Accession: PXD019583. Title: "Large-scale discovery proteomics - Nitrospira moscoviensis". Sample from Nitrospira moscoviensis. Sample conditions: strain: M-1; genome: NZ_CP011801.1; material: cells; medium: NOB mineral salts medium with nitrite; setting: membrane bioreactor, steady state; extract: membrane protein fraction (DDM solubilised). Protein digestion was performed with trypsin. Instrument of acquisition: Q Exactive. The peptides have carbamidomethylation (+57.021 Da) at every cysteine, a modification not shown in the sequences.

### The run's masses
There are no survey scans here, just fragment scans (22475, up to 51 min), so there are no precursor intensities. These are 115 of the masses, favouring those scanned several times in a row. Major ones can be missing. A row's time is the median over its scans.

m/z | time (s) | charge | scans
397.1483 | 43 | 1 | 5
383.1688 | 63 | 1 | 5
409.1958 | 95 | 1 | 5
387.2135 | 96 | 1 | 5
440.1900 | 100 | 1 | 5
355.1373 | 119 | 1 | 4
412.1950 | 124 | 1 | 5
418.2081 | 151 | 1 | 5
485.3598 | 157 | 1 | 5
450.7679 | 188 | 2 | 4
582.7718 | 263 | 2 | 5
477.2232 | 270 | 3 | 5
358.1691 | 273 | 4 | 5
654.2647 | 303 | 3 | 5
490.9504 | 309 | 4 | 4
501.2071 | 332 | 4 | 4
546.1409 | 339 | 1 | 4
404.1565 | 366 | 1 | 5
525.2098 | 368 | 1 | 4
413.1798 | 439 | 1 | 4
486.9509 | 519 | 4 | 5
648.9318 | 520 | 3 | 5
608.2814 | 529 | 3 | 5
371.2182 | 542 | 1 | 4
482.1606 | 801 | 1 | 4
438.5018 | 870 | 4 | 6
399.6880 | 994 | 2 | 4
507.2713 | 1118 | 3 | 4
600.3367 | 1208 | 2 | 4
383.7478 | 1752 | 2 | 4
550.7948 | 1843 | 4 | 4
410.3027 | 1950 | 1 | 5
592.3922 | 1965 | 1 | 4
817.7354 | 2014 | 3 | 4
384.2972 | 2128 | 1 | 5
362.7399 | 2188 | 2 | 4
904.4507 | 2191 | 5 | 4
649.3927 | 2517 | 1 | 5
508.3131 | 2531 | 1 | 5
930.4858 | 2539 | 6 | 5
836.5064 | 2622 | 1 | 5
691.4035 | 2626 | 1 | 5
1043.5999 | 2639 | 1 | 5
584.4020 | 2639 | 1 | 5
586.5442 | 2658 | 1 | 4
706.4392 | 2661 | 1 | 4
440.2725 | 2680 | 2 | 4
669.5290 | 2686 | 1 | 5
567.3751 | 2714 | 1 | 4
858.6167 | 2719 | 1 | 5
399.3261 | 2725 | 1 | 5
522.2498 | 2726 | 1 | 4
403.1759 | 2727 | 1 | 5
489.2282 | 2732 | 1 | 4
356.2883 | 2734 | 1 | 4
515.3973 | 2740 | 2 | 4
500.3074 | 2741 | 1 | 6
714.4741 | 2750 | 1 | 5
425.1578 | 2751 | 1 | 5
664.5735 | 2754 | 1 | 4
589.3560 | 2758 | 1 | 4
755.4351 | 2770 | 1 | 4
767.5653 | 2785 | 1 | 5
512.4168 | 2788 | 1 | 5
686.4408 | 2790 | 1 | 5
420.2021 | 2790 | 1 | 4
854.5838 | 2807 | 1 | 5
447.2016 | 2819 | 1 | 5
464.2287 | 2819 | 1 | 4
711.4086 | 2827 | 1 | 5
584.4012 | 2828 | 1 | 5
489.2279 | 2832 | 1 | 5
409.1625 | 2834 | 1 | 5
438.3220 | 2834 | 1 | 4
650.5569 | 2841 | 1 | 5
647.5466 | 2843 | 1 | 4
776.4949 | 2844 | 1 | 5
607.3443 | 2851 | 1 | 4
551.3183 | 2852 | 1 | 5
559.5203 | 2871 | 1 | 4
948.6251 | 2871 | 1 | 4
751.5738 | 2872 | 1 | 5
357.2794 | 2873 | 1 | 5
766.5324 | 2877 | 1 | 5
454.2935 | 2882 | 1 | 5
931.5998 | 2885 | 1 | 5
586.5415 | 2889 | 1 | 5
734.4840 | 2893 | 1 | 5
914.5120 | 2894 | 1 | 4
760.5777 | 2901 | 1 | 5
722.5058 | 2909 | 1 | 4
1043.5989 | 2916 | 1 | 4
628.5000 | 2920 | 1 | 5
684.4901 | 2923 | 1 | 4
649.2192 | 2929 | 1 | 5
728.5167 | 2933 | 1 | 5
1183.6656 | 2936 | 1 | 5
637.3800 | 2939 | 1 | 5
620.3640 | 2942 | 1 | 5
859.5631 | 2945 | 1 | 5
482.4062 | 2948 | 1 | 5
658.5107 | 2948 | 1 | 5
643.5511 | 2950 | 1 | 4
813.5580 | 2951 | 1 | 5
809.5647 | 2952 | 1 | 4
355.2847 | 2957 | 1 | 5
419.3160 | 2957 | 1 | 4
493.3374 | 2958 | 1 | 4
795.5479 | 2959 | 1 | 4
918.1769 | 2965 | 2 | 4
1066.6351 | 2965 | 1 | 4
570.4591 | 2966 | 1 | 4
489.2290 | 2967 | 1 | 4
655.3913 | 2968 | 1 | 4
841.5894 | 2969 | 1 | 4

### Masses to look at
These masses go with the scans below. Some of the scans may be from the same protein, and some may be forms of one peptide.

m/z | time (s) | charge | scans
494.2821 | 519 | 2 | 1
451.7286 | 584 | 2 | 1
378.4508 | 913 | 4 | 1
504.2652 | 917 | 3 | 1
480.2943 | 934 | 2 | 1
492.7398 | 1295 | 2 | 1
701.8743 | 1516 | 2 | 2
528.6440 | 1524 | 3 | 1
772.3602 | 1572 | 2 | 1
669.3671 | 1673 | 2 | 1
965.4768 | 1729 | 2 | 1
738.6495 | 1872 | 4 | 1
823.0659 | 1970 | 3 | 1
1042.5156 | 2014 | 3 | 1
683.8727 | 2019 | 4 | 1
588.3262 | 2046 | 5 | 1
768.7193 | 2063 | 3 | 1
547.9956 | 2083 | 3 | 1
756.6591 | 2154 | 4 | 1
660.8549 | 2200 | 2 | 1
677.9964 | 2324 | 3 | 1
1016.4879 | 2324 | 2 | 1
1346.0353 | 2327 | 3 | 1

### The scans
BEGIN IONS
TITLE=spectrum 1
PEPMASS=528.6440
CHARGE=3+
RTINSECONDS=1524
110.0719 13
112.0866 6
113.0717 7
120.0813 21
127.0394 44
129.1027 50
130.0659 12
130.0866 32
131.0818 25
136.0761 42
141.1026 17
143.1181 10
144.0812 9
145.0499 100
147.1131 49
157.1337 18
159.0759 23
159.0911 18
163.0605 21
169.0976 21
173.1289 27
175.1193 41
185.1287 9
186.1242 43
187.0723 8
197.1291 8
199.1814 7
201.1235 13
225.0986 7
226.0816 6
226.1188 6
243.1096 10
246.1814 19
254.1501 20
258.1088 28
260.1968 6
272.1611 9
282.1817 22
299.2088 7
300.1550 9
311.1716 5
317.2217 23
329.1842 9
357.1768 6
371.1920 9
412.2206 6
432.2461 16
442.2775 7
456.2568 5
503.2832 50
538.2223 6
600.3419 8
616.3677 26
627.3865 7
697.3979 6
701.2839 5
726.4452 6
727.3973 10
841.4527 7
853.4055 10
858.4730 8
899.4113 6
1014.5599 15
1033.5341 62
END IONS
Putative peptide: IIAATNRDLEQLVK - 60%
Annotated peaks:
- R-NH3 immonium, 112.0866
- y1-H2O, 129.1027
- y1-NH3, 130.0866
- y1, 147.1131
- a2, 199.1814
- y2, 246.1814
- y5, 616.3677
- y13-NH3(2+), 727.3973

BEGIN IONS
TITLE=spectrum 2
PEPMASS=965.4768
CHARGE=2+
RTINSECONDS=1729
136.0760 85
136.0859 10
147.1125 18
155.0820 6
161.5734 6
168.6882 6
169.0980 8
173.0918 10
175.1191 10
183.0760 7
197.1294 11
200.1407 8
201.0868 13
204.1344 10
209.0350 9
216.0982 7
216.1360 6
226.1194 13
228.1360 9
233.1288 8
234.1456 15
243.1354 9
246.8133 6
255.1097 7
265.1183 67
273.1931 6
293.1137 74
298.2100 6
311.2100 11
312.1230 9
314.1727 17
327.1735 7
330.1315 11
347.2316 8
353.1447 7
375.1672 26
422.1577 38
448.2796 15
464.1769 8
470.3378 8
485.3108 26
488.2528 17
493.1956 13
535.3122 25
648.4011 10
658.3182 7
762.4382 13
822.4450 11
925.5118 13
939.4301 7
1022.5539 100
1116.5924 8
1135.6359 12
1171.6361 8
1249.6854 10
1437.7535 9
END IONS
Putative peptide: YEEASTNLPYNLSTLSK - 99%
Annotated peaks:
- Y immonium, 136.0760
- y1, 147.1125
- int EA-CO, 173.0918
- int EA-H2O, 183.0760
- int NL-CO, 200.1407
- int EA, 201.0868
- int TN, 216.0982
- y2-H2O, 216.1360
- int NL, 228.1360
- y2, 234.1456
- a2, 265.1183
- b2, 293.1137
- int EEA-H2O, 312.1230
- int EEA, 330.1315
- y3, 347.2316
- int PYN, 375.1672
- b3, 422.1577
- y4, 448.2796
- int NLPY, 488.2528
- b4, 493.1956
- y5, 535.3122
- y6, 648.4011
- y7, 762.4382
- y8, 925.5118
- y9, 1022.5539
- y10, 1135.6359
- y11, 1249.6854
- y13, 1437.7535

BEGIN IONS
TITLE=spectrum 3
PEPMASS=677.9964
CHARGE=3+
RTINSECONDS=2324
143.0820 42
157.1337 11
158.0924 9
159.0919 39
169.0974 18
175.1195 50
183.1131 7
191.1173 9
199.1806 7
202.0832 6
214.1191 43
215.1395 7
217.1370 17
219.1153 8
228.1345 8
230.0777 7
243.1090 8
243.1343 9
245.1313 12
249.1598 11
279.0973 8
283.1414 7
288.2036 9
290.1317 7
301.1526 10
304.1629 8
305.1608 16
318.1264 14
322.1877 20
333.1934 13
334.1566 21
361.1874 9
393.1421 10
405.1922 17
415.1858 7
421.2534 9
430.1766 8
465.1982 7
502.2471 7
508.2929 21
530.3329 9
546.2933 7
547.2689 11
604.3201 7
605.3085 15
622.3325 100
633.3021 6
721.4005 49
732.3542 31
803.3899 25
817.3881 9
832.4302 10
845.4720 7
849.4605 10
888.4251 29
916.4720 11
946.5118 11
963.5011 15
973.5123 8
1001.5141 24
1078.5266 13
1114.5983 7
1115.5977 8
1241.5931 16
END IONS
Putative peptide: AAAFWMIYDNQVNSVFR - 99%
Annotated peaks:
- b2, 143.0820
- y1-NH3, 158.0924
- W immonium, 159.0919
- y1, 175.1195
- int AF-CO, 191.1173
- int NS, 202.0832
- b3, 214.1191
- int MI-CO, 217.1370
- int AF, 219.1153
- int QV, 228.1345
- int DN, 230.0777
- int NQ, 243.1090
- int MI, 245.1313
- int YD, 279.0973
- int VNS-H2O, 283.1414
- int WM-CO, 290.1317
- int VNS, 301.1526
- y2-NH3, 305.1608
- int WM, 318.1264
- y2, 322.1877
- a4, 333.1934
- int FW, 334.1566
- b4, 361.1874
- int YDN, 393.1421
- int AFW, 405.1922
- y3, 421.2534
- int FWM, 465.1982
- y4, 508.2929
- b5, 547.2689
- y5-H2O, 604.3201
- y5-NH3, 605.3085
- y5, 622.3325
- y6, 721.4005
- y7-NH3, 832.4302
- y7, 849.4605
- y8, 963.5011
- y9, 1078.5266
- y10, 1241.5931

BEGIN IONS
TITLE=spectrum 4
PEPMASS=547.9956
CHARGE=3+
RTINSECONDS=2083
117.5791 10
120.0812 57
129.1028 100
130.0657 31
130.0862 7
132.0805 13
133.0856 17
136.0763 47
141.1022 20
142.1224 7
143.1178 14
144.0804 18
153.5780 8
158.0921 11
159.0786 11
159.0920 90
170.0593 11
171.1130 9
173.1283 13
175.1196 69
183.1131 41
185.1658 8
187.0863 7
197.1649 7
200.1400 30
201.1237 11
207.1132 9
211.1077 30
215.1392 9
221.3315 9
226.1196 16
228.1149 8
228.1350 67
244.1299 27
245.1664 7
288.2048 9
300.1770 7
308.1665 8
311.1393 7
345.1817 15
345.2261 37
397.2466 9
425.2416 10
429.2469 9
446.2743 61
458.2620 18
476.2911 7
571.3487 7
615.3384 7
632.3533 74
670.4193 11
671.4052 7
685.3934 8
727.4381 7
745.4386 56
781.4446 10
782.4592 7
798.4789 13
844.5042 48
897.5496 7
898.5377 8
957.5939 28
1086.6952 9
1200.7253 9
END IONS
Putative peptide: LNLTDKIVLWTGLR - 99%
Annotated peaks:
- int GL-CO, 143.1178
- y1-NH3, 158.0921
- int TG, 159.0786
- W immonium, 159.0920
- int GL, 171.1130
- y1, 175.1196
- a2, 200.1400
- b2-NH3, 211.1077
- int LT, 215.1392
- b2, 228.1350
- int DK, 244.1299
- y2, 288.2048
- y5-NH3(2+), 308.1665
- y3, 345.2261
- b4-NH3, 425.2416
- y4-NH3, 429.2469
- y4, 446.2743
- int LTDK, 458.2620
- y5, 632.3533
- b6, 685.3934
- y6, 745.4386
- b7-NH3, 781.4446
- b7, 798.4789
- y7, 844.5042
- b8, 897.5496
- y8, 957.5939
- y10, 1200.7253

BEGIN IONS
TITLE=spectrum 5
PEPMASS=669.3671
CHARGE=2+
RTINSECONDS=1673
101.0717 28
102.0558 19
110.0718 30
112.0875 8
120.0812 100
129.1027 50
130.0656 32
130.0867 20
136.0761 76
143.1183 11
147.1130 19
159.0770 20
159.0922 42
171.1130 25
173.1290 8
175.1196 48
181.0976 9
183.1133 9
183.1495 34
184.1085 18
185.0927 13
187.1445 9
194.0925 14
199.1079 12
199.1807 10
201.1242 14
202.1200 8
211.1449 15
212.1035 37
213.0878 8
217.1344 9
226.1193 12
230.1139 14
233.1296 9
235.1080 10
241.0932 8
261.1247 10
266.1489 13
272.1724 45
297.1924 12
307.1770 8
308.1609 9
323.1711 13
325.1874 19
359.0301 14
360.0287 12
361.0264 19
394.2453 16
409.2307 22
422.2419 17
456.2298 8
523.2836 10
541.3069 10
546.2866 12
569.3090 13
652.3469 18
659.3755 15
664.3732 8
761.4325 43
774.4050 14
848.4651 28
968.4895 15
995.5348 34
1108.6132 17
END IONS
Putative peptide: QTIFSPYVLNR - 99%
Annotated peaks:
- a1, 101.0717
- R-NH3 immonium, 112.0875
- F immonium, 120.0812
- Y immonium, 136.0761
- y1, 175.1196
- a2, 202.1200
- b2-H2O, 212.1035
- b2-NH3, 213.0878
- b2, 230.1139
- b3-H2O, 325.1874
- y5, 664.3732
- y6, 761.4325
- y7, 848.4651
- y8, 995.5348
- y9, 1108.6132

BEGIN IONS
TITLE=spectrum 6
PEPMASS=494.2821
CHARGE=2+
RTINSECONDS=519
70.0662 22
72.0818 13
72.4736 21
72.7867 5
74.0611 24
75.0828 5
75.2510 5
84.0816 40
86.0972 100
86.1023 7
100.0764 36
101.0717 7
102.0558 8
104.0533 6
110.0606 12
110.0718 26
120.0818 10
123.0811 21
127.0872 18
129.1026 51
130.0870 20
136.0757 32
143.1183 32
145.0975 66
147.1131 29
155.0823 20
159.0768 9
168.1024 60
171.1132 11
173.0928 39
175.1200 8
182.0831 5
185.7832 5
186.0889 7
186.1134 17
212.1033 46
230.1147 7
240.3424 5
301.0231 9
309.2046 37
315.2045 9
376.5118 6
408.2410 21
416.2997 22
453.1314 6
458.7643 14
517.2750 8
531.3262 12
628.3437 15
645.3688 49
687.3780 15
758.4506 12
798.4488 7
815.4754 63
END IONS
Putative peptide: ATGLNDRLK - 99%
Annotated peaks:
- T immonium, 74.0611
- K-NH3 immonium, 84.0816
- L/I immonium, 86.0972
- y1-H2O, 129.1026
- y1-NH3, 130.0870
- int GL-CO, 143.1183
- a2, 145.0975
- y1, 147.1131
- b2-H2O, 155.0823
- int TG, 159.0768
- int GL, 171.1132
- b2, 173.0928
- b3-H2O, 212.1033
- b3, 230.1147
- y7(2+), 408.2410
- y3, 416.2997
- y8(2+), 458.7643
- y4, 531.3262
- y5-NH3, 628.3437
- y5, 645.3688
- y6, 758.4506
- y7-NH3, 798.4488
- y7, 815.4754

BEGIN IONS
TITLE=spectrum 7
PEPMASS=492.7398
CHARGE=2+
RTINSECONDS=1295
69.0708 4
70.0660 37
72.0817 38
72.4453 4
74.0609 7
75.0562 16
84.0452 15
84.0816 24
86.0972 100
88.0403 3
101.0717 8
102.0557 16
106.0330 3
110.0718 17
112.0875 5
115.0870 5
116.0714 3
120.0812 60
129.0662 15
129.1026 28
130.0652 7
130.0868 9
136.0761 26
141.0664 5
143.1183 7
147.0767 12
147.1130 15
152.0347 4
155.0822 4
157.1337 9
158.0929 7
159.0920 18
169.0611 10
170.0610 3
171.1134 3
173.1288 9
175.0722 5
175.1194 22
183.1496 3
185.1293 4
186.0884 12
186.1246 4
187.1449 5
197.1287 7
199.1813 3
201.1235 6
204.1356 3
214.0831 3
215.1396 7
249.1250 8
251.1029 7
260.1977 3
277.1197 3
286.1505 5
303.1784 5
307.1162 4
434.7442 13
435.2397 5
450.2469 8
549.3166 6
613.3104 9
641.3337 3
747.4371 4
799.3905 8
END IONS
Putative peptide: GQWYFQR - 99%
Annotated peaks:
- Q-NH3 immonium, 84.0452
- Q immonium, 101.0717
- R-NH3 immonium, 112.0875
- F immonium, 120.0812
- Y immonium, 136.0761
- a2, 158.0929
- W immonium, 159.0920
- b2-NH3, 169.0611
- y1, 175.1194
- b2, 186.0884
- y2-NH3, 286.1505
- y2, 303.1784
- y3, 450.2469
- y4, 613.3104
- y5, 799.3905

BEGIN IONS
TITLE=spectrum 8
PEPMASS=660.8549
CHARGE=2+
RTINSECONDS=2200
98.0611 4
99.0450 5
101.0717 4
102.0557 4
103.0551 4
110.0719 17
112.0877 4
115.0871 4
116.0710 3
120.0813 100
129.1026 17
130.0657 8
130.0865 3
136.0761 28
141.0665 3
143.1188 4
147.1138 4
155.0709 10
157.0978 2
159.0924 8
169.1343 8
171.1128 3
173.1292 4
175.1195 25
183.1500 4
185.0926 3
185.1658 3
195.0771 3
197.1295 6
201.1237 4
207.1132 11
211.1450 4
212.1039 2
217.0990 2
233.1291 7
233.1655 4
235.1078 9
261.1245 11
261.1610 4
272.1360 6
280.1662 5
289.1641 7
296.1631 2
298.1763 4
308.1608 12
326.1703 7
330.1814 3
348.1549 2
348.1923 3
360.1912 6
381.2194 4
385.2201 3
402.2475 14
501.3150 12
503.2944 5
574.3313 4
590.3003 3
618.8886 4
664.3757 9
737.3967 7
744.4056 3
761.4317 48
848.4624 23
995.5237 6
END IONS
Against scan 5, the neutral mass is about 17.02 Da lighter. The peaks in common include that scan's y1, y5, y6, y7 and y8.
Putative peptide: [Gln->pyro-Glu]-QTIFSPYVLNR - 99%
Annotated peaks:
- Q immonium, 101.0717
- R-NH3 immonium, 112.0877
- F immonium, 120.0813
- Y immonium, 136.0761
- y1, 175.1195
- a2, 185.0926
- b2-H2O, 195.0771
- int FS-CO, 207.1132
- int FS-H2O, 217.0990
- int PY-CO, 233.1291
- int IF-CO, 233.1655
- int FS, 235.1078
- int PY, 261.1245
- int IF, 261.1610
- y2-NH3, 272.1360
- y2, 289.1641
- a3, 298.1763
- b3-H2O, 308.1608
- b3, 326.1703
- int IFS-H2O, 330.1814
- int SPY, 348.1549
- int IFS, 348.1923
- int PYV, 360.1912
- y6(2+), 381.2194
- y3-NH3, 385.2201
- y3, 402.2475
- y4, 501.3150
- y5, 664.3757
- y6-NH3, 744.4056
- y6, 761.4317
- y7, 848.4624
- y8, 995.5237

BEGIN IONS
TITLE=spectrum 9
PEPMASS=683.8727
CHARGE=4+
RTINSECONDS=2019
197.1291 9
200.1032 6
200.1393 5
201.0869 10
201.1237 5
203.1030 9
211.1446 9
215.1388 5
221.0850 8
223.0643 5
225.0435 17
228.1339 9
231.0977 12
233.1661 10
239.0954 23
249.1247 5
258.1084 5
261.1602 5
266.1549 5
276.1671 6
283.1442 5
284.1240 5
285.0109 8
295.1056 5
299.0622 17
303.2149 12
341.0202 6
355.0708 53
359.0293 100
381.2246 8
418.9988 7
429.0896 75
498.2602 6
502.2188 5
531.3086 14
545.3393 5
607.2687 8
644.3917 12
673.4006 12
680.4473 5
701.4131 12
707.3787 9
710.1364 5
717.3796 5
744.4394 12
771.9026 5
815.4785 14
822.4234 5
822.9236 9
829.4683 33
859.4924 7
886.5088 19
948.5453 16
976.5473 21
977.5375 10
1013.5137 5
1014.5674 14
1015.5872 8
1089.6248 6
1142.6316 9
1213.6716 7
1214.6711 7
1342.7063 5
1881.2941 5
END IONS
Putative peptide: FRVQIGQFLTEAEAQQAAAQLERK - 99%
Annotated peaks:
- b4(2+), 266.1549
- y2, 303.2149
- b4, 531.3086
- y4, 545.3393
- b5, 644.3917
- y5, 673.4006
- b6, 701.4131
- y13(2+), 707.3787
- y6, 744.4394
- y14(2+), 771.9026
- y7, 815.4785
- y15(2+), 822.4234
- y15(2+) 13C, 822.9236
- b7, 829.4683
- y8, 886.5088
- a8, 948.5453
- b8, 976.5473
- y9, 1014.5674
- b9, 1089.6248
- y10, 1142.6316
- y11, 1213.6716
- y11 13C, 1214.6711
- y12, 1342.7063

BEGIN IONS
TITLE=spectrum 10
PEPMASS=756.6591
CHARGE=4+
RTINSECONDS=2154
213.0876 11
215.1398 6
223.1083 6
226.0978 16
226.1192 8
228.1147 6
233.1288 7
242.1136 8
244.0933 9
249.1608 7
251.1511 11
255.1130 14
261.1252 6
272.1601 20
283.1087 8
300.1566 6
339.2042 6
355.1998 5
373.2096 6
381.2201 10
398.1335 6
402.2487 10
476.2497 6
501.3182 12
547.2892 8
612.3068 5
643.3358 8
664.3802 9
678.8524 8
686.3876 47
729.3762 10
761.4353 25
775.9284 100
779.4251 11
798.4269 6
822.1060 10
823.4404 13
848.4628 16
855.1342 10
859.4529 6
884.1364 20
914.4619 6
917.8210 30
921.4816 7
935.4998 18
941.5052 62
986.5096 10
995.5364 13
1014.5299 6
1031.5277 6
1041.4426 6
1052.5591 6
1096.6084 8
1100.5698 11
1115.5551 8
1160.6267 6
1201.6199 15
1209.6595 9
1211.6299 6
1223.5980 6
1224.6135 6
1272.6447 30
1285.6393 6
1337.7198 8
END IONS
Putative peptide: SLATSVETIRELGDGRQTIFSPYVLNR picked at isotope +1 - 99%
Annotated peaks:
- int TI, 215.1398
- int PY-CO, 233.1288
- int PY, 261.1252
- b3, 272.1601
- int ELG, 300.1566
- b4-H2O, 355.1998
- b4, 373.2096
- y6(2+), 381.2201
- y3, 402.2487
- y4, 501.3182
- y5, 664.3802
- y6, 761.4353
- y13(2+), 775.9284
- y21(3+), 822.1060
- y7, 848.4628
- y22(3+), 855.1342
- y23(3+), 884.1364
- y24(3+), 917.8210
- y25(3+), 941.5052
- y8, 995.5364
- b19(2+), 1014.5299
- y18-NH3(2+), 1052.5591
- y10, 1209.6595
- y11, 1337.7198

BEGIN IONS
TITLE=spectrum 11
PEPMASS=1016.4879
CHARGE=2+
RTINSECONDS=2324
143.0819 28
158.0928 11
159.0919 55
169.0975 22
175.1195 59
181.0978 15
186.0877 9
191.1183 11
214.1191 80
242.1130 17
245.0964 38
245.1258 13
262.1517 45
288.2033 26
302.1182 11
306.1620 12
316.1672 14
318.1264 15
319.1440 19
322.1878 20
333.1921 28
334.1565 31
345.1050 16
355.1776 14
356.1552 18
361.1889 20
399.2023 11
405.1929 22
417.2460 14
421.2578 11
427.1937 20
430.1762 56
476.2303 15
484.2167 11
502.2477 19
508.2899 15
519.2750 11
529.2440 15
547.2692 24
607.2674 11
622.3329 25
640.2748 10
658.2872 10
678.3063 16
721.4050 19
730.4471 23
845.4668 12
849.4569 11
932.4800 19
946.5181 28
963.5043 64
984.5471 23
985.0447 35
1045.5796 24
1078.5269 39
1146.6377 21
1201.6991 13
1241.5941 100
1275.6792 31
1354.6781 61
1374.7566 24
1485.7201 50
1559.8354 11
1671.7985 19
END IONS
The same neutral mass as scan 3, at another charge and at about the same time. Shared peaks include scan 3's y3, y4, y5, y6, y7, y8, y9 and y10.
Putative peptide: AAAFWMIYDNQVNSVFR - 90%
Annotated peaks:
- b2, 143.0819
- y1-NH3, 158.0928
- W immonium, 159.0919
- y1, 175.1195
- b3, 214.1191
- int FW-CO, 306.1620
- int WM, 318.1264
- y2, 322.1878
- a4, 333.1921
- int FW, 334.1565
- b4, 361.1889
- int AFW, 405.1929
- y3, 421.2578
- int AAFW, 476.2303
- y4, 508.2899
- a5, 519.2750
- b5, 547.2692
- y5, 622.3329
- b6, 678.3063
- y6, 721.4050
- y7, 849.4569
- y8, 963.5043
- y9, 1078.5269
- y10, 1241.5941
- y11, 1354.6781
- y12, 1485.7201
- y13, 1671.7985

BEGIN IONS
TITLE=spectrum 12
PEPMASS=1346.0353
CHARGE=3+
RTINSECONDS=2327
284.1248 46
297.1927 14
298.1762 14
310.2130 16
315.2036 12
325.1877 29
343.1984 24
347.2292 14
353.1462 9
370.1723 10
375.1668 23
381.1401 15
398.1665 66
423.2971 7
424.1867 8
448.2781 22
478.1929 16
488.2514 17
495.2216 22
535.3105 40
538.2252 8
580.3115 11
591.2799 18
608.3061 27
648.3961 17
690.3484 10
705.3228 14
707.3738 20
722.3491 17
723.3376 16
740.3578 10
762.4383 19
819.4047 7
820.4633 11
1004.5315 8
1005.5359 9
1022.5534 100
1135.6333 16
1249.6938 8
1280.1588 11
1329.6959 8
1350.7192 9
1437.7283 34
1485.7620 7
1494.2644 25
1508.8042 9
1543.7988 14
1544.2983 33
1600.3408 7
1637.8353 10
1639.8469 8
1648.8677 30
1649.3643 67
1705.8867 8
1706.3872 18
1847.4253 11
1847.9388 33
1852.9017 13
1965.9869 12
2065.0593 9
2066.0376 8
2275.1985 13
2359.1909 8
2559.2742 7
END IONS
Against scan 2, the neutral mass is about 2106.15 Da heavier. Recurring here: that scan's y3, y4, y5, y6, y7, y9 and y10.
Putative peptide: IAGTPADNPIVLSEVTVTATRYEEASTNLPYNLSTLSK - 99%
Annotated peaks:
- int PAD, 284.1248
- int PIV, 310.2130
- a4, 315.2036
- b4-H2O, 325.1877
- b4, 343.1984
- y3, 347.2292
- int PYN, 375.1668
- int PADN, 398.1665
- int PIVL, 423.2971
- y4, 448.2781
- int NLPY, 488.2514
- int PADNP, 495.2216
- y5, 535.3105
- b7-H2O, 608.3061
- y6, 648.3961
- b8-H2O, 722.3491
- b8-NH3, 723.3376
- b8, 740.3578
- y7, 762.4383
- b9-H2O, 819.4047
- y9-H2O, 1004.5315
- y9-NH3, 1005.5359
- y9, 1022.5534
- y10, 1135.6333
- b13, 1249.6938
- y23(2+), 1280.1588
- y24(2+), 1329.6959
- y12, 1350.7192
- y26(2+), 1437.7283
- y27-NH3(2+), 1485.7620
- y27(2+), 1494.2644
- y14, 1508.8042
- y28(2+), 1543.7988
- y28(2+) 13C, 1544.2983
- y29(2+), 1600.3408
- y15, 1637.8353
- y30-H2O(2+), 1639.8469
- y30(2+), 1648.8677
- y30(2+) 13C, 1649.3643
- y31(2+), 1705.8867
- y31(2+) 13C, 1706.3872
- y34(2+), 1847.4253
- y34(2+) 13C, 1847.9388
- y21, 2359.1909
- y23, 2559.2742

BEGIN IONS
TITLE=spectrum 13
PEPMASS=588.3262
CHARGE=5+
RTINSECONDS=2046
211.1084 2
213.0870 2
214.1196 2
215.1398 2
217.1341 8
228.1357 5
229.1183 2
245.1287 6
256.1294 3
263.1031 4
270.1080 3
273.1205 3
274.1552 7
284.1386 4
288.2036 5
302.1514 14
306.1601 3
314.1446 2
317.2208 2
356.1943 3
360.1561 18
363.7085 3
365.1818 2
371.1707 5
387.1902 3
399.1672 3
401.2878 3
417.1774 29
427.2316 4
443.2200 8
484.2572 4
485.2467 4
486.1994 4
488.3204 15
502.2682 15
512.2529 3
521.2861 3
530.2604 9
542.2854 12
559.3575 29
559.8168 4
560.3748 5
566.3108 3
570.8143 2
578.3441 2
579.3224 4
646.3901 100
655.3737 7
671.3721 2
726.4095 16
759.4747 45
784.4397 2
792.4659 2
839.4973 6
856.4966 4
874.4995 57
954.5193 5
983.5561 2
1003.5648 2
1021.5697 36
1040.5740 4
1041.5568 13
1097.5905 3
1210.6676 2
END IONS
Putative peptide: INQALKDTVGIGIAETGNVSDIAIVHMR picked at isotope +2 - 95%
Annotated peaks:
- b2-NH3, 211.1084
- b2, 228.1357
- y2, 306.1601
- b3, 356.1943
- y6(2+), 363.7085
- b4, 427.2316
- y3, 443.2200
- y9(2+), 521.2861
- y4, 542.2854
- y10(2+), 570.8143
- y5, 655.3737
- y6, 726.4095
- y7, 839.4973
- y8, 954.5193
- b9, 983.5561
- b10, 1040.5740
- y9, 1041.5568

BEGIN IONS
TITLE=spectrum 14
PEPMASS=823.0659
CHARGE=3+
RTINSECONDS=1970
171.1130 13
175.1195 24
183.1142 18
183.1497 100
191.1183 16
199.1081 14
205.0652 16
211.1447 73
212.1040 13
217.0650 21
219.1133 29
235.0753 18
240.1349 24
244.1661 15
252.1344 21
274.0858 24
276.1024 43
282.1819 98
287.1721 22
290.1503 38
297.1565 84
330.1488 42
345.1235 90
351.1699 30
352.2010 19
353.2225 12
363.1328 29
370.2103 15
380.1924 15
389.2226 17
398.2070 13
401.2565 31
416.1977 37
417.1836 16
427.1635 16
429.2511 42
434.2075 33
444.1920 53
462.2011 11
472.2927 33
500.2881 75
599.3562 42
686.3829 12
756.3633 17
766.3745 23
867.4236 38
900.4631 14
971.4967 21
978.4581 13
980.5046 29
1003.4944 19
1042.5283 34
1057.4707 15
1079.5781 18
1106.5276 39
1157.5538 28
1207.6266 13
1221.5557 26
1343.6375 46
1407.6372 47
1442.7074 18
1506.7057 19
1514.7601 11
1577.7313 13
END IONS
Putative peptide: unassigned

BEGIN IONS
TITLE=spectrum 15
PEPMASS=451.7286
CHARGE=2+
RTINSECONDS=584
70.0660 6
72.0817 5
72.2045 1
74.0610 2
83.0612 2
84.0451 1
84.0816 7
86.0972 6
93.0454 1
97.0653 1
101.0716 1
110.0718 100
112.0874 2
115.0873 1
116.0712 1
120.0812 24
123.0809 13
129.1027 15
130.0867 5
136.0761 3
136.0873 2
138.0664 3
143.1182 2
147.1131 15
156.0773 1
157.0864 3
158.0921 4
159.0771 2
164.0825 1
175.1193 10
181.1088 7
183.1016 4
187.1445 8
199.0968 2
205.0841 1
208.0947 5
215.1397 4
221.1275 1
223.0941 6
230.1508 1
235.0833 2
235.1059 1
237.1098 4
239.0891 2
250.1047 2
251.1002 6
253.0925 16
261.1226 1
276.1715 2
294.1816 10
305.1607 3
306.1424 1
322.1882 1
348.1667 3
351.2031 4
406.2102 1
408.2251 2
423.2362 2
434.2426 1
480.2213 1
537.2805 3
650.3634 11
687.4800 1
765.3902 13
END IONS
Putative peptide: HDLNTFR - 99%
Annotated peaks:
- T immonium, 74.0610
- L/I immonium, 86.0972
- H immonium, 110.0718
- R-NH3 immonium, 112.0874
- F immonium, 120.0812
- y1-NH3, 158.0921
- y1, 175.1193
- b2-H2O, 235.0833
- b2, 253.0925
- y2-NH3, 305.1607
- y2, 322.1882
- b3-H2O, 348.1667
- y3-NH3, 406.2102
- y3, 423.2362
- b4, 480.2213
- y4, 537.2805
- y5, 650.3634
- y6, 765.3902

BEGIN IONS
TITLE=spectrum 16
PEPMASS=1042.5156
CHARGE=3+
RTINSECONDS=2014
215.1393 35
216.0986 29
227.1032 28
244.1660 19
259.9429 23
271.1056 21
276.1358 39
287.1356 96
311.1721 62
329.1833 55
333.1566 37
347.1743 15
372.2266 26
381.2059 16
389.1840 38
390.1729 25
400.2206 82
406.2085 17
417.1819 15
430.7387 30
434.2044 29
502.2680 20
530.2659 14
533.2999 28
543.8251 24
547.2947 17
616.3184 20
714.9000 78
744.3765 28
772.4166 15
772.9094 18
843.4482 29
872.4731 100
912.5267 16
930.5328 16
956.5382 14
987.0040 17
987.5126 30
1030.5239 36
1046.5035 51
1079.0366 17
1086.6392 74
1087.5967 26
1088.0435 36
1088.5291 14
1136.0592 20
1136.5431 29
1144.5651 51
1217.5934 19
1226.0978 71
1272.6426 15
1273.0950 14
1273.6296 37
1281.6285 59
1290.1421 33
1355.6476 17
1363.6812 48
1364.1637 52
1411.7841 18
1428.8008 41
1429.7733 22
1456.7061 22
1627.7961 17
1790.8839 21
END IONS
Putative peptide: ITNAFQYNNSNDSLDLNDLIVQTNSRR - 99%
Annotated peaks:
- b2, 215.1393
- int TN, 216.0986
- int FQ, 276.1358
- int TNA, 287.1356
- b3-H2O, 311.1721
- b3, 329.1833
- int NAF, 333.1566
- int AFQ, 347.1743
- a4, 372.2266
- y6(2+), 381.2059
- b4, 400.2206
- y7(2+), 430.7387
- int TNAF, 434.2044
- b5-NH3, 530.2659
- y9(2+), 543.8251
- b5, 547.2947
- y5-NH3, 616.3184
- y12(2+), 714.9000
- y6-NH3, 744.3765
- y13(2+), 772.4166
- y7-NH3, 843.4482
- y15(2+), 872.4731
- y8-NH3, 956.5382
- y17(2+), 987.0040
- y17(2+) 13C, 987.5126
- y18(2+), 1030.5239
- y19-NH3(2+), 1079.0366
- y9, 1086.6392
- y20-NH3(2+), 1136.0592
- y20(2+), 1144.5651
- y21-NH3(2+), 1217.5934
- y21(2+), 1226.0978
- y22-NH3(2+), 1281.6285
- y22(2+), 1290.1421
- y23(2+), 1363.6812
- y12-NH3, 1411.7841
- y12, 1428.8008

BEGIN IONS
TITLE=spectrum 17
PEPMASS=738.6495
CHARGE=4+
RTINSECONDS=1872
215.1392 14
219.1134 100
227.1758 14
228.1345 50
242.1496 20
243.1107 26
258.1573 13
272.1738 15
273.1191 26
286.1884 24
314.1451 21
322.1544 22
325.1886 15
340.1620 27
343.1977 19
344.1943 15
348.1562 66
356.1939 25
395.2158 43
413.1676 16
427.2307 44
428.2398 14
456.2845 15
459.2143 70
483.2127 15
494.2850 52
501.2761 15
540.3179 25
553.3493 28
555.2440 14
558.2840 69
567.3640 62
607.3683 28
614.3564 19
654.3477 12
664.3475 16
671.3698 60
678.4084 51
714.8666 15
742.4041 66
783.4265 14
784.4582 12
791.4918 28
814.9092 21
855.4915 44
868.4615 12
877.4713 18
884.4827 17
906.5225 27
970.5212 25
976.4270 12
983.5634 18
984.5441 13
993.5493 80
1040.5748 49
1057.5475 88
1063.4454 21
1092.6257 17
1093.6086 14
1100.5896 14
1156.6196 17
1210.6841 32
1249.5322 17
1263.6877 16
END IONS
Putative peptide: INQALKDTVGIGIAETGNVSDIAIVHM[Oxidation]R - 99%
Annotated peaks:
- b2, 228.1345
- int GIA, 242.1496
- int NQ, 243.1107
- y2-CH4SO, 258.1573
- int TGN, 273.1191
- int NQA, 314.1451
- y2, 322.1544
- b3, 356.1939
- y3-CH4SO, 395.2158
- b4, 427.2307
- y3, 459.2143
- y4-CH4SO, 494.2850
- b5, 540.3179
- y4, 558.2840
- y5-CH4SO, 607.3683
- y5-NH3, 654.3477
- y12(2+), 664.3475
- y5, 671.3698
- y6-CH4SO, 678.4084
- y13(2+), 714.8666
- y6, 742.4041
- b7, 783.4265
- y7-CH4SO, 791.4918
- y15(2+), 814.9092
- y7, 855.4915
- b26(3+), 877.4713
- b8, 884.4827
- y8-CH4SO, 906.5225
- y8, 970.5212
- b9, 983.5634
- y9-CH4SO, 993.5493
- b10, 1040.5748
- y9, 1057.5475
- y10-CH4SO, 1092.6257
- y10, 1156.6196
- b12, 1210.6841
- y12-CH4SO, 1263.6877

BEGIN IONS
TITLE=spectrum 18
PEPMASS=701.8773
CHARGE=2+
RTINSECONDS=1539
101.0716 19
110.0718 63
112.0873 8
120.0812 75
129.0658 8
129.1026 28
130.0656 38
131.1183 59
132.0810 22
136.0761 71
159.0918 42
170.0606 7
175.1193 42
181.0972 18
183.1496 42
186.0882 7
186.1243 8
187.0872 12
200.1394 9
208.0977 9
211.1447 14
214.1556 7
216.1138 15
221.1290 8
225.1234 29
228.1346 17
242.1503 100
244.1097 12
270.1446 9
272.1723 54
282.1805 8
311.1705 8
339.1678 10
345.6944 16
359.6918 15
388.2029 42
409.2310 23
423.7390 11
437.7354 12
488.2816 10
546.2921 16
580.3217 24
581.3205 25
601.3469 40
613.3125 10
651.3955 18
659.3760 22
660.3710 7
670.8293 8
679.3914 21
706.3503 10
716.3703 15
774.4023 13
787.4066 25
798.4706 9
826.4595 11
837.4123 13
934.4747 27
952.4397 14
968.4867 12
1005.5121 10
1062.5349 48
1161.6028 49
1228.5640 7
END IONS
Putative peptide: LQVGAFADIQNAR - 99%
Annotated peaks:
- Q immonium, 101.0716
- R-NH3 immonium, 112.0873
- F immonium, 120.0812
- y1, 175.1193
- a2, 214.1556
- b2-NH3, 225.1234
- int VGA, 228.1346
- b2, 242.1503
- y5, 601.3469
- y6, 716.3703
- y7, 787.4066
- y8, 934.4747
- y9, 1005.5121
- y10, 1062.5349
- y11, 1161.6028

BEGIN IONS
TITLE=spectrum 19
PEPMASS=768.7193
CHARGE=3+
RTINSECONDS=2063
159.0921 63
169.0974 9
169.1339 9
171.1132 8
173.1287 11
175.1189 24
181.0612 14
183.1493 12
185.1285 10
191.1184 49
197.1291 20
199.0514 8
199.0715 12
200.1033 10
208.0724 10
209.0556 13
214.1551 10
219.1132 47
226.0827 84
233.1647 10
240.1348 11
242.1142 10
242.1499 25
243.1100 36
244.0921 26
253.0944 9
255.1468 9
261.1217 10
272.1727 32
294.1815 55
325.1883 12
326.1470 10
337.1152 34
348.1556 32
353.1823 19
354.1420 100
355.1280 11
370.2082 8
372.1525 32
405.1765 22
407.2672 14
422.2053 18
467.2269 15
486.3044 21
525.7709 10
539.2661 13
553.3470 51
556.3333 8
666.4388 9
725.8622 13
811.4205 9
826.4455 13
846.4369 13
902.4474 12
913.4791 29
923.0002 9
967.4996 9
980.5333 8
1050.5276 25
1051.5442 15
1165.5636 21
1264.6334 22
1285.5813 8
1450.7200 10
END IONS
Putative peptide: ENQLQAGLWVDHSSANFLFK - 99%
Annotated peaks:
- W immonium, 159.0921
- int GL, 171.1132
- int QA, 200.1033
- int QL-CO, 214.1551
- b2-H2O, 226.0827
- int QL, 242.1499
- int NQ, 243.1100
- b2, 244.0921
- int DH, 253.0944
- y2, 294.1815
- b3-H2O, 354.1420
- b3-NH3, 355.1280
- y6(2+), 370.2082
- b3, 372.1525
- y3, 407.2672
- b4-H2O, 467.2269
- y9(2+), 525.7709
- y12(2+), 725.8622
- y7, 826.4455
- y15(2+), 846.4369
- y8, 913.4791
- y9, 1050.5276
- y10, 1165.5636
- y11, 1264.6334
- y12, 1450.7200

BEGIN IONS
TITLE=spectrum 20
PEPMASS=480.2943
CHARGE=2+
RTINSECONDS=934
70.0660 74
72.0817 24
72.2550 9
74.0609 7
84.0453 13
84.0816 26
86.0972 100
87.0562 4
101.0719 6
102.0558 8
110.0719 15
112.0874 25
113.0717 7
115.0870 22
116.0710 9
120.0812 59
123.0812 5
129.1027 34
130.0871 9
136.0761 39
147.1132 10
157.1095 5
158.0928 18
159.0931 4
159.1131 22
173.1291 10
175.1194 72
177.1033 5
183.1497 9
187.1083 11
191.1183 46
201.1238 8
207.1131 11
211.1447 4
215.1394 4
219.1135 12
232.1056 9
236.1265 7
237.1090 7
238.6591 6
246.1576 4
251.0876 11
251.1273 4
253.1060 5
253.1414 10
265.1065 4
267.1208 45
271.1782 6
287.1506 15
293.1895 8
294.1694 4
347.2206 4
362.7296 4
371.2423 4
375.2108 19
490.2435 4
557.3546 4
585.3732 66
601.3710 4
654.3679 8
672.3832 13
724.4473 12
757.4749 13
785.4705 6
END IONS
Putative peptide: AFRPISLR - 95%
Annotated peaks:
- P immonium, 70.0660
- L/I immonium, 86.0972
- R-NH3 immonium, 112.0874
- F immonium, 120.0812
- y1-H2O, 157.1095
- y1-NH3, 158.0928
- int IS-CO, 173.1291
- y1, 175.1194
- int PI-CO, 183.1497
- a2, 191.1183
- int IS, 201.1238
- int PI, 211.1447
- b2, 219.1135
- y2-NH3, 271.1782
- y5(2+), 293.1895
- a3, 347.2206
- y6-NH3(2+), 362.7296
- y6(2+), 371.2423
- b3, 375.2108
- y5, 585.3732
- b6-H2O, 654.3679
- b6, 672.3832
- y6-NH3, 724.4473
- a7, 757.4749
- b7, 785.4705

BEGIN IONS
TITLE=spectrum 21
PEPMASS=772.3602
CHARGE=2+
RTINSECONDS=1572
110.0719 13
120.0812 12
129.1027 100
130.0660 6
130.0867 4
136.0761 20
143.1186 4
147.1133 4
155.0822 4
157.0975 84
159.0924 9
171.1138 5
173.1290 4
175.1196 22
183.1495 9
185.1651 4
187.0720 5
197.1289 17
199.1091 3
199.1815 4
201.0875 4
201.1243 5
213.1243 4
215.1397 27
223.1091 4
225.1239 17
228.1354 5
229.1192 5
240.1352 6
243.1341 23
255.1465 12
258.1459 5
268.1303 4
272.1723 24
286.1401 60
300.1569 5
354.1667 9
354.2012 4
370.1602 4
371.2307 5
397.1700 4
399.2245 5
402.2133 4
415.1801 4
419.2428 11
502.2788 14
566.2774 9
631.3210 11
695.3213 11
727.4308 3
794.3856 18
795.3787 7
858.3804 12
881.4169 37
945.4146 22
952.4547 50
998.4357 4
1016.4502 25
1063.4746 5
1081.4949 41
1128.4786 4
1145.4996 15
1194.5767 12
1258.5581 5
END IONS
Putative peptide: GVELEASYEM[Oxidation]FPR - 99%
Annotated peaks:
- F immonium, 120.0812
- a2, 129.1027
- Y immonium, 136.0761
- b2, 157.0975
- y1, 175.1196
- int EA, 201.0875
- int VE-CO, 201.1243
- int EL-CO, 215.1397
- int EL-H2O, 225.1239
- int VE, 229.1192
- int EL, 243.1341
- y2-NH3, 255.1465
- a3, 258.1459
- b3-H2O, 268.1303
- y2, 272.1723
- b3, 286.1401
- a4, 371.2307
- b4, 399.2245
- y3-NH3, 402.2133
- y3, 419.2428
- y4-CH4SO, 502.2788
- y4, 566.2774
- y5-CH4SO, 631.3210
- y5, 695.3213
- y6-CH4SO, 794.3856
- y6, 858.3804
- y7-CH4SO, 881.4169
- y7, 945.4146
- y8-CH4SO, 952.4547
- y8-H2O, 998.4357
- y8, 1016.4502
- y9-CH4SO, 1081.4949
- y9-NH3, 1128.4786
- y9, 1145.4996
- y10-CH4SO, 1194.5767

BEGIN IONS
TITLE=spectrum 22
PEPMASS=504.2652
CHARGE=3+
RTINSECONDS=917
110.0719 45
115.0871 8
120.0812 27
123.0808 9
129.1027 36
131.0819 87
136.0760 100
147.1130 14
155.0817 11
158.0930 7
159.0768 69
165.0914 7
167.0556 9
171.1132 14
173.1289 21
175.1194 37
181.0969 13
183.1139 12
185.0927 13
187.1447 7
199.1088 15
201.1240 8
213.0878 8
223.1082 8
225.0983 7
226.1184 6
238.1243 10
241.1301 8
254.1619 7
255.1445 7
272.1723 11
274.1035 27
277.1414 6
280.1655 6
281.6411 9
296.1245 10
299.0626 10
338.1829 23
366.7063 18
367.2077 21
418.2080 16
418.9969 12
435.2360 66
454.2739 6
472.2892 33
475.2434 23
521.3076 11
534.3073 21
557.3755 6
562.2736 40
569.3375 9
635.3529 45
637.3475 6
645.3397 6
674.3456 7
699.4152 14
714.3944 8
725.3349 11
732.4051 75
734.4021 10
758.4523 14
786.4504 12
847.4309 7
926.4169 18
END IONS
Putative peptide: TRLTIGGSYSHYR - 99%
Annotated peaks:
- H immonium, 110.0719
- Y immonium, 136.0760
- y1-NH3, 158.0930
- y1, 175.1194
- y3(2+), 238.1243
- b2-NH3, 241.1301
- y4(2+), 281.6411
- y2, 338.1829
- b4-H2O, 454.2739
- b4, 472.2892
- y3, 475.2434
- y4, 562.2736
- b7, 699.4152
- y5, 725.3349
- a8, 758.4523
- b8, 786.4504
- y8, 926.4169
Another precursor seems to contribute: SADPTVPRY [z=2] - b2 159.0768, b3 274.1035, y3 435.2360, y4 534.3073, y5 635.3529, y6 732.4051, y7 847.4309

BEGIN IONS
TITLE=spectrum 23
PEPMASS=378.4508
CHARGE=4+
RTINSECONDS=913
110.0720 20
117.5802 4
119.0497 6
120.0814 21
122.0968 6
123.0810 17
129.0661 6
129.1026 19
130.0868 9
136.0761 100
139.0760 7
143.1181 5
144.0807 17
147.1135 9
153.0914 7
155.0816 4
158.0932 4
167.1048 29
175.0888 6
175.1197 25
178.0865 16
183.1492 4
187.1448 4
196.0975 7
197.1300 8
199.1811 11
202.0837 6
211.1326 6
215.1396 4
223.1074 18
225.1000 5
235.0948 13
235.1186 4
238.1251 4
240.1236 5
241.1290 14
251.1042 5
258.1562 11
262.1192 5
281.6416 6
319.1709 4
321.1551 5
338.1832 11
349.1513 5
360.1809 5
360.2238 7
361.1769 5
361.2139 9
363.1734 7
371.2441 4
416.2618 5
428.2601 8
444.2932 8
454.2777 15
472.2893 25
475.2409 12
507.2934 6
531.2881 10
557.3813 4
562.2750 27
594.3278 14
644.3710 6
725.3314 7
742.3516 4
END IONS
Same neutral mass as scan 22, in a different charge state and at about the same time. The peaks in common include that scan's b4, y1, y2, y3, y3(2+), y4 and y4(2+).
Putative peptide: TRLTIGGSYSHYR - 99%
Annotated peaks:
- H immonium, 110.0720
- Y immonium, 136.0761
- y1-NH3, 158.0932
- y1, 175.1197
- int LT-CO, 187.1448
- int LT-H2O, 197.1300
- int GGS, 202.0837
- int LT, 215.1396
- int SY-CO, 223.1074
- int SH, 225.1000
- y3(2+), 238.1251
- b2-NH3, 241.1290
- int SY, 251.1042
- b2, 258.1562
- y4(2+), 281.6416
- y2-NH3, 321.1551
- y2, 338.1832
- y5(2+), 363.1734
- b3, 371.2441
- a4, 444.2932
- b4-H2O, 454.2777
- b4, 472.2893
- y3, 475.2409
- y4, 562.2750

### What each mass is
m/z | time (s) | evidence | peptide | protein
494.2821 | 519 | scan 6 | ATGLNDRLK | TonB-dependent receptor (A0A0K2GAR6)
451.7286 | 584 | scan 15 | HDLNTFR | TonB-dependent receptor (A0A0K2GAR6)
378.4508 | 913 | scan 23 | TRLTIGGSYSHYR | TonB-dependent receptor (A0A0K2GAR6)
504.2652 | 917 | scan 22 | TRLTIGGSYSHYR | TonB-dependent receptor (A0A0K2GAR6)
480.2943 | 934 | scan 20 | AFRPISLR | TonB-dependent receptor (A0A0K2GAR6)
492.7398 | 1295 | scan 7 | GQWYFQR | ADP/GDP-polyphosphate phosphotransferase (A0A0K2GHC4)
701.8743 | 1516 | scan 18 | LQVGAFADIQNAR | rlpA
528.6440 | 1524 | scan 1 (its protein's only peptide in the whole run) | IIAATNRDLEQLVK (uncertain) | atoC, if the peptide is right (rests on one peptide)
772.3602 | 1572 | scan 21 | GVELEASYEM[Oxidation]FPR | TonB-dependent receptor (A0A0K2GAR6)
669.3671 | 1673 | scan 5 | QTIFSPYVLNR | TonB-dependent receptor (A0A0K2GAR6)
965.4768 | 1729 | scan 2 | YEEASTNLPYNLSTLSK | TonB-dependent receptor (A0A0K2GAR6)
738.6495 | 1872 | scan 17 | INQALKDTVGIGIAETGNVSDIAIVHM[Oxidation]R | TonB-dependent receptor (A0A0K2GAR6)
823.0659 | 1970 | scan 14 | no label | -
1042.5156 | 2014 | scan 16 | ITNAFQYNNSNDSLDLNDLIVQTNSRR | TonB-dependent receptor (A0A0K2GAR6)
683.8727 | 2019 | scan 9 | FRVQIGQFLTEAEAQQAAAQLERK | rlpA
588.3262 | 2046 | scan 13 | INQALKDTVGIGIAETGNVSDIAIVHMR picked at isotope +2 | TonB-dependent receptor (A0A0K2GAR6)
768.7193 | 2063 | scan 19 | ENQLQAGLWVDHSSANFLFK | TonB-dependent receptor (A0A0K2GAR6)
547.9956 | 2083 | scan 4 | LNLTDKIVLWTGLR | TonB-dependent receptor (A0A0K2GAR6)
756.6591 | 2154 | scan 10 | SLATSVETIRELGDGRQTIFSPYVLNR picked at isotope +1 | TonB-dependent receptor (A0A0K2GAR6)
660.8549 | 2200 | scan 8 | [Gln->pyro-Glu]-QTIFSPYVLNR | TonB-dependent receptor (A0A0K2GAR6)
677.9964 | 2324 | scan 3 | AAAFWMIYDNQVNSVFR | TonB-dependent receptor (A0A0K2GAR6)
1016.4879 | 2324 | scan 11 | AAAFWMIYDNQVNSVFR | TonB-dependent receptor (A0A0K2GAR6)
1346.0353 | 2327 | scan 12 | IAGTPADNPIVLSEVTVTATRYEEASTNLPYNLSTLSK | TonB-dependent receptor (A0A0K2GAR6)

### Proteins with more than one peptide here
- Scans 2, 3, 4, 5, 6, 8, 10, 11, 12, 13, 15, 16, 17, 19, 20, 21, 22 and 23: 14 peptides of TonB-dependent receptor (NITMOv2_1614, A0A0K2GAR6). These scans cover residues 42-79, 90-117, 236-242, 264-276, 324-350, 375-394, 397-437, 488-495, 520-528, 531-547 and 564-576 of its 715 residues.
- Scans 9 and 18: 2 peptides of Probable endolytic peptidoglycan transglycosylase RlpA (rlpA, A0A0K2GDM7). These scans cover residues 150-162 and 188-211 of its 224 residues.